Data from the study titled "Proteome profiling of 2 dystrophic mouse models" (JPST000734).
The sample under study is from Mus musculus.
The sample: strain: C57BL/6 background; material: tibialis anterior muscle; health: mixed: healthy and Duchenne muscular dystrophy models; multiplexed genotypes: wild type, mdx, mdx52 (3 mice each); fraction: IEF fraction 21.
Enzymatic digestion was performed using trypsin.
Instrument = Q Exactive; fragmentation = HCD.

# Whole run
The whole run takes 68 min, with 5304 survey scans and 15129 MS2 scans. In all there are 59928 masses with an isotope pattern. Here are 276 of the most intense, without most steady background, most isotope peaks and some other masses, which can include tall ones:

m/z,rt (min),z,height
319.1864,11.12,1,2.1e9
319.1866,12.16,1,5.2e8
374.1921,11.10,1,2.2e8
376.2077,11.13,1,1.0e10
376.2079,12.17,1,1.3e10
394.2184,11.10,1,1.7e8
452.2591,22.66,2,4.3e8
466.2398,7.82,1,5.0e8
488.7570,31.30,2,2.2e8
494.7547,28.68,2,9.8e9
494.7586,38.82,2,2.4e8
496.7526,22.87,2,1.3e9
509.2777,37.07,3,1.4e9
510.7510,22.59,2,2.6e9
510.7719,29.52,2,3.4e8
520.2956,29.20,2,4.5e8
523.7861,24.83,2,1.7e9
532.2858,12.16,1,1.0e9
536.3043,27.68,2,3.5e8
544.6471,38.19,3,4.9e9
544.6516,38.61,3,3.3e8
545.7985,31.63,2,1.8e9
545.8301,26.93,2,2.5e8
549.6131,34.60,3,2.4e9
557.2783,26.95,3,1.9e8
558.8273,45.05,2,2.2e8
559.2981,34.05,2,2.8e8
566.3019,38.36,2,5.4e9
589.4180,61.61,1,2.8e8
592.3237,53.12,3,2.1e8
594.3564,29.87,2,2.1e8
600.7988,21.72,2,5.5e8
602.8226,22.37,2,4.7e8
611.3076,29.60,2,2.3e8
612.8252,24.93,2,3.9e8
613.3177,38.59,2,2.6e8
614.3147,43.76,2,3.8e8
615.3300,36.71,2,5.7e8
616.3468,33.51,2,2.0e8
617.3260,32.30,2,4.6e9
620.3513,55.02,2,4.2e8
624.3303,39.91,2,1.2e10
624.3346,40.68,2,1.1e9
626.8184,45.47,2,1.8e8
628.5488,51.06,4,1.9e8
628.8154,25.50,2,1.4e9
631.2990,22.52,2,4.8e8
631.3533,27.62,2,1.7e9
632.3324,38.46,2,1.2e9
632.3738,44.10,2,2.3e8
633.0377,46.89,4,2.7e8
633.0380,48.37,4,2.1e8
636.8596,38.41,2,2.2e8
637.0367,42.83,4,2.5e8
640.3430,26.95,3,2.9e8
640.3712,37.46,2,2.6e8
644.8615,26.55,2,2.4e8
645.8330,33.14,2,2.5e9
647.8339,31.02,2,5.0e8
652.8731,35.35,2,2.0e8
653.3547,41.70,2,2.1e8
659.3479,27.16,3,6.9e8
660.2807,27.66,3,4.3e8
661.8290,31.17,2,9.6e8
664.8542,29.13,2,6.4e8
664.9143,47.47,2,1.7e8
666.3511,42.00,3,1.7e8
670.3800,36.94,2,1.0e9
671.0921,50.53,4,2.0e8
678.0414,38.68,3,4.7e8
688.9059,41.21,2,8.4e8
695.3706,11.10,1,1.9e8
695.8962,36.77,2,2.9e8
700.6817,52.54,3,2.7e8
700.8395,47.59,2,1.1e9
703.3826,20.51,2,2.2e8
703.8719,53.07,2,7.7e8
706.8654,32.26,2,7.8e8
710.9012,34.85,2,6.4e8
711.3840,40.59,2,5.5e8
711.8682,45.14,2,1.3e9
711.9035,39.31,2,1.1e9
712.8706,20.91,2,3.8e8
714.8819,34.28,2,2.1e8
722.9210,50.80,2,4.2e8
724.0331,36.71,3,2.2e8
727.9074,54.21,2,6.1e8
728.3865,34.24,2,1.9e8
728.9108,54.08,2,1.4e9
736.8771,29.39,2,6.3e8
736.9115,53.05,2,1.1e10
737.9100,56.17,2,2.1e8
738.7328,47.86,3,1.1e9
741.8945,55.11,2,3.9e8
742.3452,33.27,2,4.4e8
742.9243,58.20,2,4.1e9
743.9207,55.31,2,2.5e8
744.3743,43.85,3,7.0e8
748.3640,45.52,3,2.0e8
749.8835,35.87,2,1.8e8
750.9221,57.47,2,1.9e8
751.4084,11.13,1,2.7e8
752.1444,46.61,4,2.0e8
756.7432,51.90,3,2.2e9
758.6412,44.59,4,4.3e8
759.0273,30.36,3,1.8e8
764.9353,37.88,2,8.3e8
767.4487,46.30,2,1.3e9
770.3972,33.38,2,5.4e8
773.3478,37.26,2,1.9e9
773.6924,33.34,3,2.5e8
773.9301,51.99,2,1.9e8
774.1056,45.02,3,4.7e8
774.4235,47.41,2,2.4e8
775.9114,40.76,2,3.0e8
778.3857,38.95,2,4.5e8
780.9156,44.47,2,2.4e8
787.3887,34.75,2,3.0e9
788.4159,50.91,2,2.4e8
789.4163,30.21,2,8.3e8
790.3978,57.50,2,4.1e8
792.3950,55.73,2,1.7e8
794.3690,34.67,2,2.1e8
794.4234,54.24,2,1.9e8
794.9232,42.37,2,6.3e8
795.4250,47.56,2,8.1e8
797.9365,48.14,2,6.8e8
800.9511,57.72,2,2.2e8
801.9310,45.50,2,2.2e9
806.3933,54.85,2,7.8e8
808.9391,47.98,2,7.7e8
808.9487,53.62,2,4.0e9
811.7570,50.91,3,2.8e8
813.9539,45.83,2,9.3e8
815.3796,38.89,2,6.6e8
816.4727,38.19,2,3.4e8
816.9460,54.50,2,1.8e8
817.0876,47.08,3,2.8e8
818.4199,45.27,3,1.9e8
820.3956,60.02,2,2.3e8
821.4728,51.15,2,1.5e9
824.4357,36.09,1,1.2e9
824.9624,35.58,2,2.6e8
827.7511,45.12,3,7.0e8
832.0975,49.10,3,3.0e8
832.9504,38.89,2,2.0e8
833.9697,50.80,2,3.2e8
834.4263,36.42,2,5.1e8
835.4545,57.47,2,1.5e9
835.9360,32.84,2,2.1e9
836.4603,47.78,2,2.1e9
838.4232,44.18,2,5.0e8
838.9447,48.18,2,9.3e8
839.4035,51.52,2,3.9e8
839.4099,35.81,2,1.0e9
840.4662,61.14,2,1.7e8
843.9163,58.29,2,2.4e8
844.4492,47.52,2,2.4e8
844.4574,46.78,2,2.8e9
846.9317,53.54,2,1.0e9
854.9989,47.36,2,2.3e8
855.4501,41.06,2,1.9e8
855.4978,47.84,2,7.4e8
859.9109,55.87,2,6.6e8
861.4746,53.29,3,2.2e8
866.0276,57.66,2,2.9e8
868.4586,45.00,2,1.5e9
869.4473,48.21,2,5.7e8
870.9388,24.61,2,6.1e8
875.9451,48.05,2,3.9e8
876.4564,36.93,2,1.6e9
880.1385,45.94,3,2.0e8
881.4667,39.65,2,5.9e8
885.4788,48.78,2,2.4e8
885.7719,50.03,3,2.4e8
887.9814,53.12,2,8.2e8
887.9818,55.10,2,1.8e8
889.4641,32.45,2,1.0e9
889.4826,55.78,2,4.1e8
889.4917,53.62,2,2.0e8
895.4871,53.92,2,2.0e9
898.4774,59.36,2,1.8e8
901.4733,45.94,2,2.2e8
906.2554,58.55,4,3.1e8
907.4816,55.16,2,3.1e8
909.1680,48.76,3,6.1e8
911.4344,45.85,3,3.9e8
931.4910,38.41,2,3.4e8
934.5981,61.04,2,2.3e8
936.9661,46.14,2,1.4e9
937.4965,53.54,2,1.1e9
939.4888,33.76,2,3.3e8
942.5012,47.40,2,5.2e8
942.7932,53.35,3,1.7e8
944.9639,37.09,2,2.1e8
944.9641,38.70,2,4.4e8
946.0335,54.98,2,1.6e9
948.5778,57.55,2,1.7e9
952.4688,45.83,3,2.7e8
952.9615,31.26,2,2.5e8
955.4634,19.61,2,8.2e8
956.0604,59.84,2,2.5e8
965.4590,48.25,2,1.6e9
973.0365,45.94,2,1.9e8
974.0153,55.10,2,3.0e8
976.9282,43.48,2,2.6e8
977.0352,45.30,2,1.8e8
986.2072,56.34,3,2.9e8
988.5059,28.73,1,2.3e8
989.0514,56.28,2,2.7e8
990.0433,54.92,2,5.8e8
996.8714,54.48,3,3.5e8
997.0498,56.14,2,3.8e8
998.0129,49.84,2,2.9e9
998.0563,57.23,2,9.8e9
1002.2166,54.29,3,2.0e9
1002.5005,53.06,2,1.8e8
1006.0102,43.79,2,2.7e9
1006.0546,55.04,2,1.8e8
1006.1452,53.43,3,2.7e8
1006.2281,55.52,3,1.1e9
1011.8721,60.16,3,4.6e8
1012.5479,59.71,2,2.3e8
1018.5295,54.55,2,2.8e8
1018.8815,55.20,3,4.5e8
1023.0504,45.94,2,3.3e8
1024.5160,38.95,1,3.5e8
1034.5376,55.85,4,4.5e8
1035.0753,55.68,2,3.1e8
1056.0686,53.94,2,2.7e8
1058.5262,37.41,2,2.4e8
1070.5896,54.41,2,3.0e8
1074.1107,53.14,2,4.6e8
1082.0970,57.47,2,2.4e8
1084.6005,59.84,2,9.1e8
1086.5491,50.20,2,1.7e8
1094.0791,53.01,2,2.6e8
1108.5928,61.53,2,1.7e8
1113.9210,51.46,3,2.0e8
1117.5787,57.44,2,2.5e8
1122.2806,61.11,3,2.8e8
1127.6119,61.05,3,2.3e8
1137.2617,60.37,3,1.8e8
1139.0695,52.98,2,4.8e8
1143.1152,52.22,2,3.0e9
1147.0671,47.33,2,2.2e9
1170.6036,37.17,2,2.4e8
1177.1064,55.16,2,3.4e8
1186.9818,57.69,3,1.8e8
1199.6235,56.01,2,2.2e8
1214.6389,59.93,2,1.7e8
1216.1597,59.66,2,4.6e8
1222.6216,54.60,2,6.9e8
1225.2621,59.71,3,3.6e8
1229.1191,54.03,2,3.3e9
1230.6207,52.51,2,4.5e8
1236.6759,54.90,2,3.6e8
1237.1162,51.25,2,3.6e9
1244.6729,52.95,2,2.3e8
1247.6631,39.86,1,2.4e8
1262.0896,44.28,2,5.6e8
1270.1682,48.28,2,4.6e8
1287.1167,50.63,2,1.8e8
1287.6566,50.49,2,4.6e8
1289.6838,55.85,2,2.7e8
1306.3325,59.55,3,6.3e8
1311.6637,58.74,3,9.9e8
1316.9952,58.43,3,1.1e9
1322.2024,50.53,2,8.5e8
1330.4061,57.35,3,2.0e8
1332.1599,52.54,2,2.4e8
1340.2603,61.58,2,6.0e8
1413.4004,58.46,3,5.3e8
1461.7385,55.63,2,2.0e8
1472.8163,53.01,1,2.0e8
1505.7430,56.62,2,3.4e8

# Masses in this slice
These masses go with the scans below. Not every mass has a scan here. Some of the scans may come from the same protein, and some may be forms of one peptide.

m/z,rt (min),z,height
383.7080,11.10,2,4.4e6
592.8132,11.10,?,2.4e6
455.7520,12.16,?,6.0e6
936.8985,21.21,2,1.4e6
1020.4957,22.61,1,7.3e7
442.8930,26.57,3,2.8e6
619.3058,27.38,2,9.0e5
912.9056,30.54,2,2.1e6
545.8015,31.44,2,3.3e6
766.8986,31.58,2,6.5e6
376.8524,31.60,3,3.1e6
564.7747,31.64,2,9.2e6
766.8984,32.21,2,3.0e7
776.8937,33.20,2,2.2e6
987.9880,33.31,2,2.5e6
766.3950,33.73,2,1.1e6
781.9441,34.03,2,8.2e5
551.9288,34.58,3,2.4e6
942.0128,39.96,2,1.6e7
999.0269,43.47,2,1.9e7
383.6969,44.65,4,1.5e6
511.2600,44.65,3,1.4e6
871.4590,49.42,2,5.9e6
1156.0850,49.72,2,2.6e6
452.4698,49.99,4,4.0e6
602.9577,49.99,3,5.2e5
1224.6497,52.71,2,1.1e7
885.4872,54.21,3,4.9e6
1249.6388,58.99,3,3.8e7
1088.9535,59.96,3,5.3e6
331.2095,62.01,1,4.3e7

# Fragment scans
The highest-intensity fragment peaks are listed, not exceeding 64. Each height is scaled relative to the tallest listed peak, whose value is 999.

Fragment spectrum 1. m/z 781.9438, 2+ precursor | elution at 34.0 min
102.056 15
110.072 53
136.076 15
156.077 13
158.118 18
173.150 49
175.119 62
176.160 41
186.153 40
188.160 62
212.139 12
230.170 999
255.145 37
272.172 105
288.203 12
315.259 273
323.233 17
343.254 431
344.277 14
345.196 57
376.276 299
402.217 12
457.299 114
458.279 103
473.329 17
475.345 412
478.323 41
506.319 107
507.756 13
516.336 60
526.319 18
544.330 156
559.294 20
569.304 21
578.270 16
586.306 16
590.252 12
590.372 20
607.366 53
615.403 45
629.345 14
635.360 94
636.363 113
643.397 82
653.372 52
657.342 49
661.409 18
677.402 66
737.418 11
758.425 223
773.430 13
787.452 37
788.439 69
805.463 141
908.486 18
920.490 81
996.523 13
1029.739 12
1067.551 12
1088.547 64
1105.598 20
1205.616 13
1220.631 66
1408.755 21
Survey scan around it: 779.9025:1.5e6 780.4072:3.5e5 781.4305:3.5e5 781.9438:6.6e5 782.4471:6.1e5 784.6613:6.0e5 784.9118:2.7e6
Ions assigned:
230.170	whole tag
315.259	a1
343.254	b1
376.276	y1
457.299	b2
475.345	y2
516.336	a3
526.319	b3-H2O
544.330	b3
590.372	y3
615.403	a4
643.397	b4
677.402	y4
758.425	b5
773.430	parent-NH3 2+
787.452	y5-H2O
788.439	y5-NH3
805.463	y5
920.490	y6
1088.547	b8
1220.631	y9
Match: (tmt)-INSVN(deam)QSDVK(tmt), probability 99%
Protein: Nebulin (Neb, A0A571BF58)

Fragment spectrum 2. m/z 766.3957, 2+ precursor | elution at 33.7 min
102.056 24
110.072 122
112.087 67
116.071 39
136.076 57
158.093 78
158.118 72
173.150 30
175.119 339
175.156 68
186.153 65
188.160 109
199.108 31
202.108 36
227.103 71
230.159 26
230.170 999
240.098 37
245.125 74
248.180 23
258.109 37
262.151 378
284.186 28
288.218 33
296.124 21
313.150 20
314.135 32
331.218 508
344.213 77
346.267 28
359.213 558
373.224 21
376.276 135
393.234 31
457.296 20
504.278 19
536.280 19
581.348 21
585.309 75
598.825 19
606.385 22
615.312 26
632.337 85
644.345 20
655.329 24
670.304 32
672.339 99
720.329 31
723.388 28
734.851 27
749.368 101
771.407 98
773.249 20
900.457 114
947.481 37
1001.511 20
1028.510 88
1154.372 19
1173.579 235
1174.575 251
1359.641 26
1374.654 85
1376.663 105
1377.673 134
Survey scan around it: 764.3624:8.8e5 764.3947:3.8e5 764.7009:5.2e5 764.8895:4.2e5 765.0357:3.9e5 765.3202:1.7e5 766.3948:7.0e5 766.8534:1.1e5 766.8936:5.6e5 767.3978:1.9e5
Ions assigned:
102.056	E immonium
112.087	R-NH3 immonium
158.093	y1-NH3
175.119	y1
199.108	internal PE-CO
227.103	internal PE
230.170	whole tag
240.098	internal EQ-H2O
245.125	y2-NH3
258.109	internal EQ
262.151	y2
296.124	internal PES-H2O
314.135	internal PES
331.218	a1
359.213	b1
504.278	y4
585.309	b3
615.312	y5-NH3
632.337	y5
644.345	a4
670.304	internal PESVEQ
672.339	b4
771.407	b5
900.457	b6
947.481	y8
1028.510	b7
1173.579	y10
1174.575	y10 13C
Match: (tmt)-EPESVEQLESR, probability 99%
Protein: Sorting nexin-8 (Snx8, Q8CFD4)

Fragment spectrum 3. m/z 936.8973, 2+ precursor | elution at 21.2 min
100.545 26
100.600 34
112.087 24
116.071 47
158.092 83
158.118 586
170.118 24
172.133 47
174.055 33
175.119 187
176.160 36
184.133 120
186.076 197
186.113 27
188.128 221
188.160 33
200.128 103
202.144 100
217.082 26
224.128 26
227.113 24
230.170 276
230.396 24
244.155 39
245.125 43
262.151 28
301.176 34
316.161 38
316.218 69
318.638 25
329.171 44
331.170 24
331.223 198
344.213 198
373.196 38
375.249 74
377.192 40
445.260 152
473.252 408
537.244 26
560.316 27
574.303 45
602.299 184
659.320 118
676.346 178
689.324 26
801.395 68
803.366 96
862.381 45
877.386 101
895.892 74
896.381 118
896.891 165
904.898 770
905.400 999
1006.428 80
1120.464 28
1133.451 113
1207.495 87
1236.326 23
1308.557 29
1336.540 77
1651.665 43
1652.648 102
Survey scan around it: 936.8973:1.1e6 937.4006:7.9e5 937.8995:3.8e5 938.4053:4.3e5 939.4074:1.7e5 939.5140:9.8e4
Ions assigned:
112.087	R-NH3 immonium
158.092	y1-NH3
175.119	y1
230.170	whole tag
245.125	y2-NH3
262.151	y2
316.161	y3-NH3
316.218	a1
344.213	b1
445.260	a2
473.252	b2
537.244	y5
574.303	a3
602.299	b3
659.320	b4
689.324	y7-CH4SO
803.366	y8-CH4SO
877.386	b5
904.898	parent-CH4SO 2+
905.400	parent-CH4SO 2+ 13C
1006.428	b6
1120.464	b7
1207.495	b8
1308.557	a9
1336.540	b9
Match: (tmt)-NEEGW(diox)ENSEGM(ox)ASR, probability 90%
Protein: Immunoglobulin-like and fibronectin type III domain-containing protein 1 (Igfn1, Q3KNY0)

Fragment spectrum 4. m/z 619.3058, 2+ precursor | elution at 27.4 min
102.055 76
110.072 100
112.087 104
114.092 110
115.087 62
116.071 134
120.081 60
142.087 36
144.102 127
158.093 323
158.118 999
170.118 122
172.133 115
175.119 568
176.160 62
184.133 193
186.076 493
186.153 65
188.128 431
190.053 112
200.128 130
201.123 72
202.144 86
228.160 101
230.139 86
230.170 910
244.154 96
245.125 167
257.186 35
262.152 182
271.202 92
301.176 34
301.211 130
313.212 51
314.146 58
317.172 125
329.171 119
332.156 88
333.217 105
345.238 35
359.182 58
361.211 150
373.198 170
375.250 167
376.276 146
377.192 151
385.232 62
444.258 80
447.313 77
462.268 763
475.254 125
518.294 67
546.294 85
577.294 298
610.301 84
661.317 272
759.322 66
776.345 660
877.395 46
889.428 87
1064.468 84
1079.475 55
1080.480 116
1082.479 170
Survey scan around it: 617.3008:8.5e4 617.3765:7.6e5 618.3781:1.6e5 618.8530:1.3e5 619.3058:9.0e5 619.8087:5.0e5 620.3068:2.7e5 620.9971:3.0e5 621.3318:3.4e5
Ions assigned:
112.087	R-NH3 immonium
158.093	y1-NH3
175.119	y1
230.170	whole tag
245.125	y2-NH3
262.152	y2
332.156	y3-NH3
333.217	a1
361.211	b1
444.258	y4-H2O
462.268	y4
475.254	b2
518.294	a3
546.294	b3
577.294	y5
610.301	parent-H2O 2+
661.317	b4
759.322	b5-NH3
776.345	b5
877.395	y8
889.428	b6
Match: (tmt)-MNADN(deam)LSSR, probability 99%
Protein: Nebulin (Neb, A0A571BF58)

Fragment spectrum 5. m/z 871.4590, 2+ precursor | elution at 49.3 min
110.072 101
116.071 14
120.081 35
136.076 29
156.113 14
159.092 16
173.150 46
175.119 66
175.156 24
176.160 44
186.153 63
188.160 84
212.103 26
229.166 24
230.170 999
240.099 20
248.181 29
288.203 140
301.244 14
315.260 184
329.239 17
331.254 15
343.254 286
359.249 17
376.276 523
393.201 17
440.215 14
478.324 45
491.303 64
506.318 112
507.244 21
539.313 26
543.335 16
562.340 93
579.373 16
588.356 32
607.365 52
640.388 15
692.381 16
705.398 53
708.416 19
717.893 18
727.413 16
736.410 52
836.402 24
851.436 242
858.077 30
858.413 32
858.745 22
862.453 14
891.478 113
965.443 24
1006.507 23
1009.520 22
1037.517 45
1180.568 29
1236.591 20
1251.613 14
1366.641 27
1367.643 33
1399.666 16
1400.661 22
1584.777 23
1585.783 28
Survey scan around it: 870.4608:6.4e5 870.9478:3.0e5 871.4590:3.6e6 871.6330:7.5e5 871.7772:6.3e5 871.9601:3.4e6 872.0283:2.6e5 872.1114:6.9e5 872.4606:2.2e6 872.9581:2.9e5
Ions assigned:
136.076	Y immonium
159.092	W immonium
230.170	whole tag
315.260	a1
343.254	b1
359.249	y1-NH3
376.276	y1
478.324	a2
491.303	y2
506.318	b2
562.340	y3
579.373	a3
607.365	b3
705.398	y4
708.416	a4
736.410	b4
851.436	b5
862.453	parent-H2O 2+
891.478	y5
1006.507	y6
1009.520	a6
1037.517	b6
1180.568	b7
1236.591	y8
1251.613	b8
1366.641	b9
1367.643	b9 13C
1399.666	y9
1400.661	y9 13C
Match: (tmt)-LYTEDWE(me)ADK(tmt), probability 90%
Protein: Nebulin (Neb, A0A571BF58)

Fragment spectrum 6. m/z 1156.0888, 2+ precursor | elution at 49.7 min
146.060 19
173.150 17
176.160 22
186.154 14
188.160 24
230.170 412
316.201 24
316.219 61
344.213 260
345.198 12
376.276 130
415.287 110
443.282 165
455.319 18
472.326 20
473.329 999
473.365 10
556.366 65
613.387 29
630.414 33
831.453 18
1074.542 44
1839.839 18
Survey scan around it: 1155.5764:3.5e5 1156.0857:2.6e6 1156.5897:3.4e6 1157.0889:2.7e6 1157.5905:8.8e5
Ions assigned:
230.170	whole tag
316.219	a1
344.213	b1
376.276	y1
415.287	a2
443.282	b2
455.319	y2-H2O
473.329	y2
556.366	b3
613.387	b4
831.453	b5
1074.542	b7
Match: (tmt)-NVLGW(diox)QDANSTEFDPK(tmt), probability 90%
Protein: CTP synthase 1 (Ctps1, P70698)

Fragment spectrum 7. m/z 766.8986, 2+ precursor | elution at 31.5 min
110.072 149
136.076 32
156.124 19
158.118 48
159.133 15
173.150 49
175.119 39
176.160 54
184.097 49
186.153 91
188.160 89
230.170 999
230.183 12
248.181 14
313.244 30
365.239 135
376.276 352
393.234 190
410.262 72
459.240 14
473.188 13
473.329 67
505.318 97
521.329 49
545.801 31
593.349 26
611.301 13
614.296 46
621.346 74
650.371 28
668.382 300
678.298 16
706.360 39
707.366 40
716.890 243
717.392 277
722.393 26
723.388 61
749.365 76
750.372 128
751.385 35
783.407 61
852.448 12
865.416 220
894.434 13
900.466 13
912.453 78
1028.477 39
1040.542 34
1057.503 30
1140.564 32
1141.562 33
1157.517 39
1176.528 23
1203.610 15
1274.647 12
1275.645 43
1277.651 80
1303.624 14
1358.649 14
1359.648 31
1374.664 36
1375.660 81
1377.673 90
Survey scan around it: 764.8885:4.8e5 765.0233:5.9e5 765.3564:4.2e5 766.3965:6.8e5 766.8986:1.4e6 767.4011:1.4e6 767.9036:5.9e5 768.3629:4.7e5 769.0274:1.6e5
Ions assigned:
136.076	Y immonium
230.170	whole tag
365.239	a1
376.276	y1
393.234	b1
473.188	internal K(succ)ED
505.318	y2
593.349	a2
621.346	b2
650.371	y3-H2O
668.382	y3
722.393	a3
783.407	y4
865.416	b4
894.434	y5-H2O
912.453	y5
1028.477	b5
1140.564	y6
1141.562	y6 13C
1157.517	b6
Match: (tmt)-YK(succ)EDYEK(tmt), probability 90%
Protein: Nebulin (Neb, A0A571BF58)

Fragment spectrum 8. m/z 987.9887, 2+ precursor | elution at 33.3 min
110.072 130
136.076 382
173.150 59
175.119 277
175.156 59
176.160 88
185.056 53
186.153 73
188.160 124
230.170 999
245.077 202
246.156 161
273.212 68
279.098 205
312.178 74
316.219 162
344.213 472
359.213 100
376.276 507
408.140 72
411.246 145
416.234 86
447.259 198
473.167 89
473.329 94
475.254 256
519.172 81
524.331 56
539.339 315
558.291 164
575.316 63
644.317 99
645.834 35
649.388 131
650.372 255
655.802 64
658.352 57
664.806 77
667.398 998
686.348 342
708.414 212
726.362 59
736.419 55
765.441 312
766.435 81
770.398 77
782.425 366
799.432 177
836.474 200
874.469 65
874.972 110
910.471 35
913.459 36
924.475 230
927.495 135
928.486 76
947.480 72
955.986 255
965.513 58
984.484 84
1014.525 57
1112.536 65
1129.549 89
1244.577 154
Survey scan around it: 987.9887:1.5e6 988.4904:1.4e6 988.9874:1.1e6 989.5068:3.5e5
Ions assigned:
136.076	Y immonium
230.170	whole tag
316.219	a1
344.213	b1
376.276	y1
447.259	a2
475.254	b2
539.339	y2
558.291	b3-CH4SO
649.388	y3-H2O
650.372	y3-NH3
667.398	y3
686.348	b4-CH4SO
782.425	y4
799.432	b5-CH4SO
927.495	b6-CH4SO
955.986	parent-CH4SO 2+
984.484	y6
1014.525	b7-CH4SO
1112.536	y7
1129.549	b8-CH4SO
1244.577	b9-CH4SO
Match: (tmt)-NMM(ox)QIQSDN(deam)QYK(tmt), probability 98%
Protein: Nebulin (Neb, A0A571BF58)

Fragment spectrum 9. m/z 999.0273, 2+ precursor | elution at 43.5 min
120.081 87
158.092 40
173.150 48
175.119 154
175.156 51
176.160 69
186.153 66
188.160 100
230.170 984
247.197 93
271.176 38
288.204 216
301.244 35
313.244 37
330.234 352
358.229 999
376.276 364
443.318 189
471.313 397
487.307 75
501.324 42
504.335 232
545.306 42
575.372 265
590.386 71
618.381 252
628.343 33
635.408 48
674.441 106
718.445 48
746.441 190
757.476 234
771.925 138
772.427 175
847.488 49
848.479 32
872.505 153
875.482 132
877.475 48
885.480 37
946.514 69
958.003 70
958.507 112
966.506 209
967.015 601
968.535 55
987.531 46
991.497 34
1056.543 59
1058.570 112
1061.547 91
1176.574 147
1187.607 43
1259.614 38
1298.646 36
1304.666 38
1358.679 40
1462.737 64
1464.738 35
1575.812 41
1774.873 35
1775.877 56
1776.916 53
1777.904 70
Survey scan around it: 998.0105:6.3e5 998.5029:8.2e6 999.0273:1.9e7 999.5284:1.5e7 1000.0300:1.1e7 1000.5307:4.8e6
Ions assigned:
120.081	F immonium
230.170	whole tag
330.234	a1
358.229	b1
376.276	y1
443.318	a2
471.313	b2
487.307	y2-NH3
504.335	y2
575.372	y3
590.386	a3
618.381	b3
674.441	y4
718.445	a4
746.441	b4
757.476	y5-CH4SO
847.488	a5
872.505	y6-CH4SO
875.482	b5
946.514	b6
987.531	y7-CH4SO
1058.570	y8-CH4SO
1061.547	b7
1176.574	b8
1187.607	y9-CH4SO
1259.614	b9-CH4SO
1358.679	b10-CH4SO
1462.737	y11-CH4SO
Match: (tmt)-QIFQEADDM(ox)VAQK(tmt), probability 99%
Protein: Spectrin beta chain, erythrocytic (Sptb, P15508)

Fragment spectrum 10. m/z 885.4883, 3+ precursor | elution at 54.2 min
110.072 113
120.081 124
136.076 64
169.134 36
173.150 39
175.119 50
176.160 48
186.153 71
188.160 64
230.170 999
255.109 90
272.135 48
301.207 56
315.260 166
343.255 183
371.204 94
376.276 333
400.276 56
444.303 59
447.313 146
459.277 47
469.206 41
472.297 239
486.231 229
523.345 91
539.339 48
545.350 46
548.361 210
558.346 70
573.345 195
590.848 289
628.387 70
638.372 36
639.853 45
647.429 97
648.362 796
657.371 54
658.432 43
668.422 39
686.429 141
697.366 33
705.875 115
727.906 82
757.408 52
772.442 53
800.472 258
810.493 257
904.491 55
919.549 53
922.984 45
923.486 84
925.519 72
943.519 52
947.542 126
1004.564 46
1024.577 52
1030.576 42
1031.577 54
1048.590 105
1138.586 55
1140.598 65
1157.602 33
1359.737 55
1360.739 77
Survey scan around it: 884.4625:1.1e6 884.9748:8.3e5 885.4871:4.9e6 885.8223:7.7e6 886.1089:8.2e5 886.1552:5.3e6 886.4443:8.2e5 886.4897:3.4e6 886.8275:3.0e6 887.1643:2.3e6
Ions assigned:
120.081	F immonium
136.076	Y immonium
230.170	whole tag
272.135	internal DR
315.260	a1
343.255	b1
371.204	internal DRV
376.276	y1
444.303	a2
447.313	y2
472.297	b2
486.231	internal VDDR
545.350	a3
548.361	y3
573.345	b3
590.848	y8 2+
639.853	y9-NH3 2+
647.429	y4
648.362	y9 2+
658.432	a4
668.422	b4-H2O
686.429	b4
697.366	y10-NH3 2+
705.875	y10 2+
800.472	b5
810.493	y5
919.549	a6
922.984	b14 2+
923.486	b14 2+ 13C
925.519	y6
947.542	b6
1030.576	b7-H2O
1031.577	b7-H2O 13C
1048.590	b7
1359.737	b10
1360.739	b10 13C
Match: (tmt)-IETLNFTPVDDRVDYVTAK(tmt), probability 99%
Protein: Nebulin (Neb, A0A571BF58)

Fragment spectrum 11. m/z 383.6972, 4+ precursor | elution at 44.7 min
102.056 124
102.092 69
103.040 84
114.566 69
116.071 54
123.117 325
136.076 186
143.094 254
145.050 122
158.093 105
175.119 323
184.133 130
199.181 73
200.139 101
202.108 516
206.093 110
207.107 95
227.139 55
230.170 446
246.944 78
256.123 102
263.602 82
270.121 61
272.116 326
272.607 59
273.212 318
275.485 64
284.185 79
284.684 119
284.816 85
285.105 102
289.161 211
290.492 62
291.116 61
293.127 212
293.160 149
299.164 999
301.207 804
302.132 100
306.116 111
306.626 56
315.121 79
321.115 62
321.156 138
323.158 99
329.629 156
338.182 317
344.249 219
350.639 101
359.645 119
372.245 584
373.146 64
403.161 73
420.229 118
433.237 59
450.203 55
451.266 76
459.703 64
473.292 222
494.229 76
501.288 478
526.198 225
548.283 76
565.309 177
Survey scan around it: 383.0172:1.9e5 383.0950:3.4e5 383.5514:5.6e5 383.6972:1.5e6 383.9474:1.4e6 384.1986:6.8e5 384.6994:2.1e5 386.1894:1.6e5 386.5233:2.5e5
Ions assigned:
102.056	E immonium
136.076	Y immonium
158.093	y1-NH3
175.119	y1
230.170	whole tag
273.212	a1
301.207	b1
321.156	y2-NH3
338.182	y2
344.249	a2
350.639	y5-H2O 2+
359.645	y5 2+
372.245	b2
403.161	y6 2+
451.266	y3
459.703	y7 2+
473.292	a3
501.288	b3
548.283	y4-NH3
565.309	y4
Match: (tmt)-AAEILSDNIYR plus a calcium ion in place of two protons (+37.947 Da), site not determined, probability 90%
Protein: Nebulin (Neb, A0A571BF58)

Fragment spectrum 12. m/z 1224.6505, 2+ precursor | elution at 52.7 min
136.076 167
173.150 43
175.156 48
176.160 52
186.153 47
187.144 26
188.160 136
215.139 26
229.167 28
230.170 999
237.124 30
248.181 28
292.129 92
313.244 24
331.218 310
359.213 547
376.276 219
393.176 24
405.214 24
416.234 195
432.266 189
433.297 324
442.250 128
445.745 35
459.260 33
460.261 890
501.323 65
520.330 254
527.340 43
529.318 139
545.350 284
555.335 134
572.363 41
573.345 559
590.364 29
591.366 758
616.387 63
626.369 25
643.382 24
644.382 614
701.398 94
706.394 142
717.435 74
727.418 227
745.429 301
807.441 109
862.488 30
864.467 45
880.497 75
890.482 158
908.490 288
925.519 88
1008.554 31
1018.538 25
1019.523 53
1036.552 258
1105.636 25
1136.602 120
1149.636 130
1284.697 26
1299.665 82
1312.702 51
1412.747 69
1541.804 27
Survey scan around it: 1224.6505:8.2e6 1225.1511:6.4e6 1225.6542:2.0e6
Ions assigned:
136.076	Y immonium
187.144	internal TI-CO
215.139	internal TI
230.170	whole tag
292.129	internal YQ
331.218	a1
359.213	b1
376.276	y1
393.176	internal TYQ
405.214	internal YQL
432.266	a2
433.297	y2
442.250	b2-H2O
460.261	b2
520.330	y3
545.350	a3
555.335	b3-H2O
573.345	b3
591.366	y4
616.387	a4
626.369	b4-H2O
644.382	b4
706.394	y5
717.435	a5
727.418	b5-H2O
745.429	b5
807.441	y6
880.497	a6
890.482	b6-H2O
908.490	b6
1008.554	a7
1018.538	b7-H2O
1019.523	b7-NH3
1036.552	b7
1136.602	y9
1149.636	b8
1284.697	a9
1299.665	y10
1312.702	b9
1412.747	y11
Match: (tmt)-ETIATYQLYVETTDASGK(tmt), probability 99%
Protein: Cadherin-13 (Cdh13, Q9WTR5)

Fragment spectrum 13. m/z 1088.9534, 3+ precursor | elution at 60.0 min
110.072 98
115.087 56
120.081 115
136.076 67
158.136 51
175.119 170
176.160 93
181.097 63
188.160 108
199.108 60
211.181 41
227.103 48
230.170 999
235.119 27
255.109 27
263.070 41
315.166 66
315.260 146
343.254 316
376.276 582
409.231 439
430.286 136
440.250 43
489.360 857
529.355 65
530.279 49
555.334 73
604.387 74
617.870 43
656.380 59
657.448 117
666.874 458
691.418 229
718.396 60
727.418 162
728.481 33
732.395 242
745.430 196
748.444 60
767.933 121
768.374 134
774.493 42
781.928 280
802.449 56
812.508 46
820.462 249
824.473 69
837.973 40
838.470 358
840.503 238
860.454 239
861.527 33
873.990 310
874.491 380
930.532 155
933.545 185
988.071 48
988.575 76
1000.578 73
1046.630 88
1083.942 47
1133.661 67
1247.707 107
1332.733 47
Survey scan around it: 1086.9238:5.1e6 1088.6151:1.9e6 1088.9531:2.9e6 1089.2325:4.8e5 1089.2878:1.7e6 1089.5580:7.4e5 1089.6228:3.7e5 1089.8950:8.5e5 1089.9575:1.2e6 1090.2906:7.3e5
Ions assigned:
230.170	whole tag
315.260	a1
343.254	b1
376.276	y1
430.286	b2
489.360	y2
529.355	b3
604.387	y3
666.874	b8 2+
691.418	y4
727.418	b5-H2O
732.395	b9 2+
745.430	b5
781.928	b10 2+
802.449	y5-H2O
820.462	y5
838.470	b11 2+
860.454	b6
873.990	b12 2+
874.491	b12 2+ 13C
930.532	b13 2+
933.545	y6
1046.630	y7
1133.661	y8
1332.733	b8
Match: (tmt)-LSVTDDK(tmt)DMVLALRN(deam)SLIESDLK(tmt) with an M+1 precursor, probability 65% or (tmt)-LSVTDDK(tmt)DMVLALRNSLIESDLK(tmt) with an M+2 precursor, probability 20%
Protein: Nebulin (Neb, A0A571BF58)

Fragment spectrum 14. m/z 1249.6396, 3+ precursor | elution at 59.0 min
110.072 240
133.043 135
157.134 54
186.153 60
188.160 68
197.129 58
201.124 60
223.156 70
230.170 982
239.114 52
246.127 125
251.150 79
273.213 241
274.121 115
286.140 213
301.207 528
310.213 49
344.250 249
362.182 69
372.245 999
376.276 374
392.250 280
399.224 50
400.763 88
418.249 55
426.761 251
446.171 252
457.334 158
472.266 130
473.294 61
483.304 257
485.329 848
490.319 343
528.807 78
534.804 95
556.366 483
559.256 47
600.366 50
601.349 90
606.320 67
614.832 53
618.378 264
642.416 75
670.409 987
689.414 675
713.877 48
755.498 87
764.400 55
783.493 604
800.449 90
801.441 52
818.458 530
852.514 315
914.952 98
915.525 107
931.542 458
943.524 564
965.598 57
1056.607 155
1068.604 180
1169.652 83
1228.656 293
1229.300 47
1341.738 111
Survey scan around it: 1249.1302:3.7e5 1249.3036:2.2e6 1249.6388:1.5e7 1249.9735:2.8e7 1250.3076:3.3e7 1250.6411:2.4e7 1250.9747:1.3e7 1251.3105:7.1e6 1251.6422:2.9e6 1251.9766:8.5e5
Ions assigned:
110.072	H immonium
133.043	C(cam) immonium
223.156	internal HL-CO
230.170	whole tag
239.114	internal TH
246.127	internal LC(cam)-CO
251.150	internal HL
273.213	a1
274.121	internal LC(cam)
286.140	internal IGD
301.207	b1
344.250	a2
372.245	b2
376.276	y1
399.224	internal IGDL
446.171	internal C(cam)IGD
457.334	a3
473.294	y2-NH3
485.329	b3
490.319	y2
534.804	y7 2+
556.366	b4
600.366	y3-H2O
601.349	y3-NH3
618.378	y3
642.416	a5
670.409	b5
689.414	y4
755.498	a6
783.493	b6
800.449	y5-H2O
818.458	y5
915.525	a7
931.542	y6
943.524	b7
1056.607	b8
1068.604	y7
1169.652	y8
1228.656	b10
1341.738	b11
Match: (tmt)-AAIANLC(cam)IGDLITAIDGEDTSSM(ox)THLEAQNK(tmt), probability 99%
Protein: PDZ and LIM domain protein 1 (Pdlim1, O70400)

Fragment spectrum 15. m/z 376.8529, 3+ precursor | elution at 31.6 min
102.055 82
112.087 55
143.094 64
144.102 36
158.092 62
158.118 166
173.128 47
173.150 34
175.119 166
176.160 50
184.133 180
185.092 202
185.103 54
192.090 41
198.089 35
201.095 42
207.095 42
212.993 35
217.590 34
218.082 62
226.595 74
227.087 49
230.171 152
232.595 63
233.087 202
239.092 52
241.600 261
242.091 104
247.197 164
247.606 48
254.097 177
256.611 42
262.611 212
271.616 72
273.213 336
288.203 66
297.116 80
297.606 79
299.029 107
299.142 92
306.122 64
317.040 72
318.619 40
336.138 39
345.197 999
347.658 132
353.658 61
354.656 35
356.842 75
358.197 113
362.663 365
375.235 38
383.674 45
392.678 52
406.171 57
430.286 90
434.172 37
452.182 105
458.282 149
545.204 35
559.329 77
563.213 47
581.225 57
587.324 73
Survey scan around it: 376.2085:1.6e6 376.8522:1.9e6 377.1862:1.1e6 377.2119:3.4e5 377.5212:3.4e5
Ions assigned:
102.055	E immonium
112.087	R-NH3 immonium
158.092	y1-NH3
175.119	y1
230.171	whole tag
262.611	y4-H2O 2+
271.616	y4 2+
288.203	y2
336.138	y5 2+
345.197	b1
375.235	y3
383.674	y6-H2O 2+
392.678	y6 2+
430.286	a2
458.282	b2
559.329	a3
587.324	b3
Match: (tmt)-DLEESIR, carrying a calcium ion in place of two protons (+37.947 Da) at an undetermined site, probability 90%
Protein: Nebulin (Neb, A0A571BF58)

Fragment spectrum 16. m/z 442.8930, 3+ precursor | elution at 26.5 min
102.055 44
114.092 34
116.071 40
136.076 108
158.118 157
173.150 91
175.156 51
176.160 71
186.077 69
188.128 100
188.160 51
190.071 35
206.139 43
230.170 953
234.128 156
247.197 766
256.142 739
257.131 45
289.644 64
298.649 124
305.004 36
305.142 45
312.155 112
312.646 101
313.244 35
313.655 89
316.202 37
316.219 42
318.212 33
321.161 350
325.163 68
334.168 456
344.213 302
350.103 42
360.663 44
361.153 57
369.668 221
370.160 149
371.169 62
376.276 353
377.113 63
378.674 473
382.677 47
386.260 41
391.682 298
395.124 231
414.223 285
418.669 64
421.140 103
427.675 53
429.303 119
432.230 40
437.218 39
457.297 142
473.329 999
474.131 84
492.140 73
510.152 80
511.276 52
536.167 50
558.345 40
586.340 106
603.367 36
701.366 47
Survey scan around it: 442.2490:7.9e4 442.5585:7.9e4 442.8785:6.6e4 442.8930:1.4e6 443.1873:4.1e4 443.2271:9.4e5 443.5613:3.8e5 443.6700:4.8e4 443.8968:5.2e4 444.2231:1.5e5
Ions assigned: nothing assigned
Match: no peptide assigned

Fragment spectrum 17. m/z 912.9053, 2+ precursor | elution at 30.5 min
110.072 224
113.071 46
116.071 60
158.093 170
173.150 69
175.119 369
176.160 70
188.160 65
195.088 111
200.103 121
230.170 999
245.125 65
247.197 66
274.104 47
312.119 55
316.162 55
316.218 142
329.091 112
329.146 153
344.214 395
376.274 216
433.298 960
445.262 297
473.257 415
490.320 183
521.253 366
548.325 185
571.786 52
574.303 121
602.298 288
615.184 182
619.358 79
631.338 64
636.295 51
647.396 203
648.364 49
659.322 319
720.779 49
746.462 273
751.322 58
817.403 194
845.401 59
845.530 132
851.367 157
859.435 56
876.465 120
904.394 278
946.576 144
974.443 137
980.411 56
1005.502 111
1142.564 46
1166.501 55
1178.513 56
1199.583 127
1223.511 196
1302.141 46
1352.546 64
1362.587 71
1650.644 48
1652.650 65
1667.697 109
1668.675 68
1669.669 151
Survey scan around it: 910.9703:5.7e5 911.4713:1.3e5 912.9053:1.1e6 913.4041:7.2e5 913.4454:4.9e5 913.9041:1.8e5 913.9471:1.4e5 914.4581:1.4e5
Against scan 3, the neutral mass is about 47.98 Da lighter. Shared peaks include scan 3's b1, b2, b3, b4 and y1.
Ions assigned:
158.093	y1-NH3
175.119	y1
230.170	whole tag
245.125	y2-NH3
274.104	internal SEG
316.162	y3-NH3
316.218	a1
344.214	b1
445.262	a2
473.257	b2
521.253	y5
574.303	a3
602.298	b3
659.322	b4
817.403	a5
845.401	b5
851.367	y8
904.394	parent-NH3 2+
974.443	b6
980.411	y9
1166.501	y10
1223.511	y11
1352.546	y12
Match: (tmt)-NEEGWENSEGMASR, probability 99%
Protein: Immunoglobulin-like and fibronectin type III domain-containing protein 1 (Igfn1, Q3KNY0)

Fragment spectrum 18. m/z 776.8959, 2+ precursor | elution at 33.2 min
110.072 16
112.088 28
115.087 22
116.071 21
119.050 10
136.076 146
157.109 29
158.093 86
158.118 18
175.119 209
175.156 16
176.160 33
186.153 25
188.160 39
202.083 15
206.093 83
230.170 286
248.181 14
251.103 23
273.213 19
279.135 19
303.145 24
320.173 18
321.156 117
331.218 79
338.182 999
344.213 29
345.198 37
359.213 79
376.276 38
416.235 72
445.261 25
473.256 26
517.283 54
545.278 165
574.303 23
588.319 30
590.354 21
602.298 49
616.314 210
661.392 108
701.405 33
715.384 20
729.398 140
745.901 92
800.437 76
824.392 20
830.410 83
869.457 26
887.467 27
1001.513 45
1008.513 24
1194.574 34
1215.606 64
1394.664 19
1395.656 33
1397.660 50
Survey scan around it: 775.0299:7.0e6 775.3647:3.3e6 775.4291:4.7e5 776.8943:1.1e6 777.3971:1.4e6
Ions assigned:
112.088	R-NH3 immonium
136.076	Y immonium
157.109	y1-H2O
158.093	y1-NH3
175.119	y1
202.083	internal SN
230.170	whole tag
320.173	y2-H2O
321.156	y2-NH3
331.218	a1
338.182	y2
359.213	b1
416.235	b2
517.283	a3
545.278	b3
588.319	a4
616.314	b4
701.405	a5
729.398	b5
800.437	b6
824.392	y7
869.457	b7-H2O
887.467	b7
1001.513	b8
1008.513	y9
1194.574	y11
1215.606	b10
Match: (tmt)-EGQ(deam)ALASNVDYR, probability 99%
Protein: Nebulin (Neb, A0A571BF58)

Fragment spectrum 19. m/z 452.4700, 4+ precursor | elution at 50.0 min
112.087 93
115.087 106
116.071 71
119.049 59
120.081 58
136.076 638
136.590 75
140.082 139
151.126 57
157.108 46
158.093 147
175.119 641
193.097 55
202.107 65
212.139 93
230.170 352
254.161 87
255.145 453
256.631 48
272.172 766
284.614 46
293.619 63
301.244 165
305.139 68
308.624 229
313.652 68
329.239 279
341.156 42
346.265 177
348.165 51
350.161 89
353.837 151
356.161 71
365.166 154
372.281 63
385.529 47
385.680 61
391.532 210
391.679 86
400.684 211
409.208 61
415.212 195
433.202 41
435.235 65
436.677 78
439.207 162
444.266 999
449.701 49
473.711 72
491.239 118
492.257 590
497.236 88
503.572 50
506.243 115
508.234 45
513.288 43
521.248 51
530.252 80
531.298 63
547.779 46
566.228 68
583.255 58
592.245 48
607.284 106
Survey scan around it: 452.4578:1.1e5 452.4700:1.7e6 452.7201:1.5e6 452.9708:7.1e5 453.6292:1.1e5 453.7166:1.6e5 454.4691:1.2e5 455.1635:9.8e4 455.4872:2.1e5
Ions assigned:
112.087	R-NH3 immonium
120.081	F immonium
136.076	Y immonium
136.590	y2 2+
157.108	y1-H2O
158.093	y1-NH3
175.119	y1
230.170	whole tag
254.161	y2-H2O
255.145	y2-NH3
272.172	y2
301.244	a1
329.239	b1
435.235	y3
444.266	b2
492.257	y4
513.288	b3-H2O
531.298	b3
Match: (tmt)-VDSSNGFLIDGYPR with a calcium ion in place of two protons (+37.947 Da); the site is not settled, probability 90%
Protein: Adenylate kinase isoenzyme 1 (Ak1, Q9R0Y5)

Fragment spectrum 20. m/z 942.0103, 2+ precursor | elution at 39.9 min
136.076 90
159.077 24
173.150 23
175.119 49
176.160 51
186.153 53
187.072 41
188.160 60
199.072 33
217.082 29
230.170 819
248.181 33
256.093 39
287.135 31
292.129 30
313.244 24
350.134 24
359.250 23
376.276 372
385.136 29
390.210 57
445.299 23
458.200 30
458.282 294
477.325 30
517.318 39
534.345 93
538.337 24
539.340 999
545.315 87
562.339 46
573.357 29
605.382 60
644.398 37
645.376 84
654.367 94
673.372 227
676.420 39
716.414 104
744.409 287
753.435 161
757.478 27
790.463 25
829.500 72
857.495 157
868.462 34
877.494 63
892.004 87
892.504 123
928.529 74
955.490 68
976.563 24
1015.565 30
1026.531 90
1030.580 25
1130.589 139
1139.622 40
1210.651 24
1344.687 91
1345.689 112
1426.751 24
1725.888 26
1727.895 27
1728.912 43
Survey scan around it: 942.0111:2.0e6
Ions assigned:
136.076	Y immonium
159.077	internal AS
230.170	whole tag
287.135	internal SQA
359.250	y1-NH3
376.276	y1
458.282	b1
517.318	a2
539.340	y2
545.315	b2
645.376	a3
654.367	y3
673.372	b3
716.414	a4
744.409	b4
753.435	y4
829.500	a5
857.495	b5
868.462	y5
928.529	b6
955.490	y6
1015.565	b7
1026.531	y7
1130.589	b8
1139.622	y8
1210.651	y9
1344.687	b10
1345.689	b10 13C
Match: (tmt)-K(succ)SQAIASDVDYK(tmt), probability 90%
Protein: Nebulin (Neb, A0A571BF58)

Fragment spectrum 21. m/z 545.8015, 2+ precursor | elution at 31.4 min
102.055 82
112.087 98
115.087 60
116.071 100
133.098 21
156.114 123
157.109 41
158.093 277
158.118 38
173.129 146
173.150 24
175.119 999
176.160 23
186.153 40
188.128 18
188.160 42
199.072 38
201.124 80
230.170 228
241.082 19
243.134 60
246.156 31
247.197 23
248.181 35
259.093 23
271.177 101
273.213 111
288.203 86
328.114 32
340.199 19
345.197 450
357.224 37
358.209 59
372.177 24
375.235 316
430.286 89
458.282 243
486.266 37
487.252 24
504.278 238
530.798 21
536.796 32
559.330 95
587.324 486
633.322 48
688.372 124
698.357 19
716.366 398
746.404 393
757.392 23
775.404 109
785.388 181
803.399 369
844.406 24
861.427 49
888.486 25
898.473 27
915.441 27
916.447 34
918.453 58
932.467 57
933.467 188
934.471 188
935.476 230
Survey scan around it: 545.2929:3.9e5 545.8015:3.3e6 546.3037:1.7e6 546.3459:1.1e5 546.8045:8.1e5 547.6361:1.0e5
Against scan 15, the neutral mass is about 37.95 Da lighter. Recurring here: that scan's b1, b2, b3, y1, y2 and y3.
Ions assigned:
102.055	E immonium
112.087	R-NH3 immonium
157.109	y1-H2O
158.093	y1-NH3
173.129	internal SI-CO
175.119	y1
201.124	internal SI
230.170	whole tag
241.082	internal EE-H2O
243.134	internal LE
259.093	internal EE
271.177	y2-NH3
288.203	y2
345.197	b1
357.224	y3-H2O
358.209	y3-NH3
372.177	internal LEE
375.235	y3
430.286	a2
458.282	b2
486.266	y4-H2O
487.252	y4-NH3
504.278	y4
536.796	parent-H2O 2+
559.330	a3
587.324	b3
633.322	y5
688.372	a4
698.357	b4-H2O
716.366	b4
746.404	y6
775.404	a5
785.388	b5-H2O
803.399	b5
898.473	b6-H2O
Match: (tmt)-DLEESIR, probability 99%
Protein: Nebulin (Neb, A0A571BF58)

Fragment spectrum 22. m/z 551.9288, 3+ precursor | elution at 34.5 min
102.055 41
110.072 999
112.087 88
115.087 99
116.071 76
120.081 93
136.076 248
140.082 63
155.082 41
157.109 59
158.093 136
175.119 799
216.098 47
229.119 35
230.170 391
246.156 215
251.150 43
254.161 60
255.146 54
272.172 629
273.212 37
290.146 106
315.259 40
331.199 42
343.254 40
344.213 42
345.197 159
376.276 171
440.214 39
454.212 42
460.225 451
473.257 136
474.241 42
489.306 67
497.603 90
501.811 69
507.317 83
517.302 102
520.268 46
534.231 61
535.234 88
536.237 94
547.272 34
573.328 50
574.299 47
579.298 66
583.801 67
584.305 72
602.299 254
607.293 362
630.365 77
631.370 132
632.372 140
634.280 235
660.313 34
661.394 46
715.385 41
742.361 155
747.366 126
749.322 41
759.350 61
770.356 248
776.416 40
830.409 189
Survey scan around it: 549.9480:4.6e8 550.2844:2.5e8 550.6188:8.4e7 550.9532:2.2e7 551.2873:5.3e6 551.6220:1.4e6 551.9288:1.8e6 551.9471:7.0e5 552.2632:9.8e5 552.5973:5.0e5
Ions assigned:
102.055	E immonium
110.072	H immonium
112.087	R-NH3 immonium
120.081	F immonium
136.076	Y immonium
157.109	y1-H2O
158.093	y1-NH3
175.119	y1
216.098	internal SQ
230.170	whole tag
251.150	internal HL
290.146	y2
345.197	b1
454.212	b5 2+
460.225	b2
579.298	a3
607.293	b3
634.280	y5
742.361	a4
747.366	y6
770.356	b4
Match: (tmt)-DDFYHLSQEDR, probability 99%
Protein: Vezatin (Vezt, Q3ZK22)

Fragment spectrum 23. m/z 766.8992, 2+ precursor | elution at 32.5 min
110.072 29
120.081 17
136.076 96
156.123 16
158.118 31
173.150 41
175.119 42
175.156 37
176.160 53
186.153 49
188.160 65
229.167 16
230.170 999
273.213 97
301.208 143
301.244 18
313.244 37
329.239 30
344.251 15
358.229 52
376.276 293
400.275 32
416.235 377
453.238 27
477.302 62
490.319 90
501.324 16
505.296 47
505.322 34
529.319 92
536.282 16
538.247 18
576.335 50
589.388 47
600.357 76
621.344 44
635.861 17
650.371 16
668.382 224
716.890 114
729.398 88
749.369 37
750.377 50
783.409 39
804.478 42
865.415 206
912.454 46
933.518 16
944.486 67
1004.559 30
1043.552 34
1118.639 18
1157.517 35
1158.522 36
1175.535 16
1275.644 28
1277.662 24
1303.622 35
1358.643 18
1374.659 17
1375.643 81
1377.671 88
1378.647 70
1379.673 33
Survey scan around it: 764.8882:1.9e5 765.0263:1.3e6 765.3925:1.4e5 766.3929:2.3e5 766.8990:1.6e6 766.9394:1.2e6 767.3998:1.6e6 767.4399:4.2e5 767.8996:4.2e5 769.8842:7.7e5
Same precursor as scan 7. The peaks in common include that scan's b2, b4, b6, y1, y2, y3, y4 and y5.
Ions assigned:
136.076	Y immonium
230.170	whole tag
376.276	y1
505.322	y2
621.344	b2
650.371	y3-H2O
668.382	y3
783.409	y4
865.415	b4
912.454	y5
1157.517	b6
1158.522	b6 13C
Match: (tmt)-YK(succ)EDYEK(tmt), probability 90%
Protein: Nebulin (Neb, A0A571BF58)

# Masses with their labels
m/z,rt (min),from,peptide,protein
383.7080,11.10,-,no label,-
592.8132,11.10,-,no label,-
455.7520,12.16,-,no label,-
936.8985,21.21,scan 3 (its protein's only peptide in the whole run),(tmt)-NEEGW(diox)ENSEGM(ox)ASR,Igfn1 (rests on one peptide)
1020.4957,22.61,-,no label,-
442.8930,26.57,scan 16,no label,-
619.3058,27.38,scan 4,(tmt)-MNADN(deam)LSSR,Neb
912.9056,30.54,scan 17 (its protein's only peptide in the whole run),(tmt)-NEEGWENSEGMASR,Igfn1 (rests on one peptide)
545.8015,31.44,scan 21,(tmt)-DLEESIR,Neb
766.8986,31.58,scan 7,(tmt)-YK(succ)EDYEK(tmt),Neb
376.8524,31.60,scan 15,"(tmt)-DLEESIR, carrying a calcium ion in place of two protons (+37.947 Da) at an undetermined site",Neb
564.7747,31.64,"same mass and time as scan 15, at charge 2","(tmt)-DLEESIR plus a calcium ion in place of two protons (+37.947 Da), site not determined",Neb
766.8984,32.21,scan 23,(tmt)-YK(succ)EDYEK(tmt),Neb
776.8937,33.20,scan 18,(tmt)-EGQ(deam)ALASNVDYR,Neb
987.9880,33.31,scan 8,(tmt)-NMM(ox)QIQSDN(deam)QYK(tmt),Neb
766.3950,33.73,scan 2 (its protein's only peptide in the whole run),(tmt)-EPESVEQLESR,Snx8 (rests on one peptide)
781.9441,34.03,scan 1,(tmt)-INSVN(deam)QSDVK(tmt),Neb
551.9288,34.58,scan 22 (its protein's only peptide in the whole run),(tmt)-DDFYHLSQEDR,Vezt (rests on one peptide)
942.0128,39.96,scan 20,(tmt)-K(succ)SQAIASDVDYK(tmt),Neb
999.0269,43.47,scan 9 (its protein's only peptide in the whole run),(tmt)-QIFQEADDM(ox)VAQK(tmt),Sptb (rests on one peptide)
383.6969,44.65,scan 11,(tmt)-AAEILSDNIYR + a calcium ion in place of two protons (+37.947 Da) (site open),Neb
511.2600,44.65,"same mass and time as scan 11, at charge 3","(tmt)-AAEILSDNIYR and a calcium ion in place of two protons (+37.947 Da), position not fixed by the fragments",Neb
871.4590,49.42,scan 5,(tmt)-LYTEDWE(me)ADK(tmt),Neb
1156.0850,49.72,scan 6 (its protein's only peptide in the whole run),(tmt)-NVLGW(diox)QDANSTEFDPK(tmt),Ctps1 (rests on one peptide)
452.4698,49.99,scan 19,(tmt)-VDSSNGFLIDGYPR + a calcium ion in place of two protons (+37.947 Da) (site open),Ak1
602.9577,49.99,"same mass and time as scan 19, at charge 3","(tmt)-VDSSNGFLIDGYPR plus a calcium ion in place of two protons (+37.947 Da), site not determined",Ak1
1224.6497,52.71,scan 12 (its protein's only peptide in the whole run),(tmt)-ETIATYQLYVETTDASGK(tmt),Cdh13 (rests on one peptide)
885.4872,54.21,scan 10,(tmt)-IETLNFTPVDDRVDYVTAK(tmt),Neb
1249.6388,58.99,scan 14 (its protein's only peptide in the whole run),(tmt)-AAIANLC(cam)IGDLITAIDGEDTSSM(ox)THLEAQNK(tmt),Pdlim1 (rests on one peptide)
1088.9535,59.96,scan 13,(tmt)-LSVTDDK(tmt)DMVLALRN(deam)SLIESDLK(tmt) with an M+1 precursor (uncertain),Neb
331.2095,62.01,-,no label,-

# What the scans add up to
- Scans 1, 4, 5, 7, 8, 10, 11, 13, 15, 18, 20, 21 and 23: 11 peptides of Nebulin (Neb, A0A571BF58). These scans cover residues 201-210, 272-278, 297-305, 902-913, 1909-1920, 3162-3172, 4553-4564, 4875-4893, 5138-5147, 6353-6375 and 6736-6742 of its 7523 residues.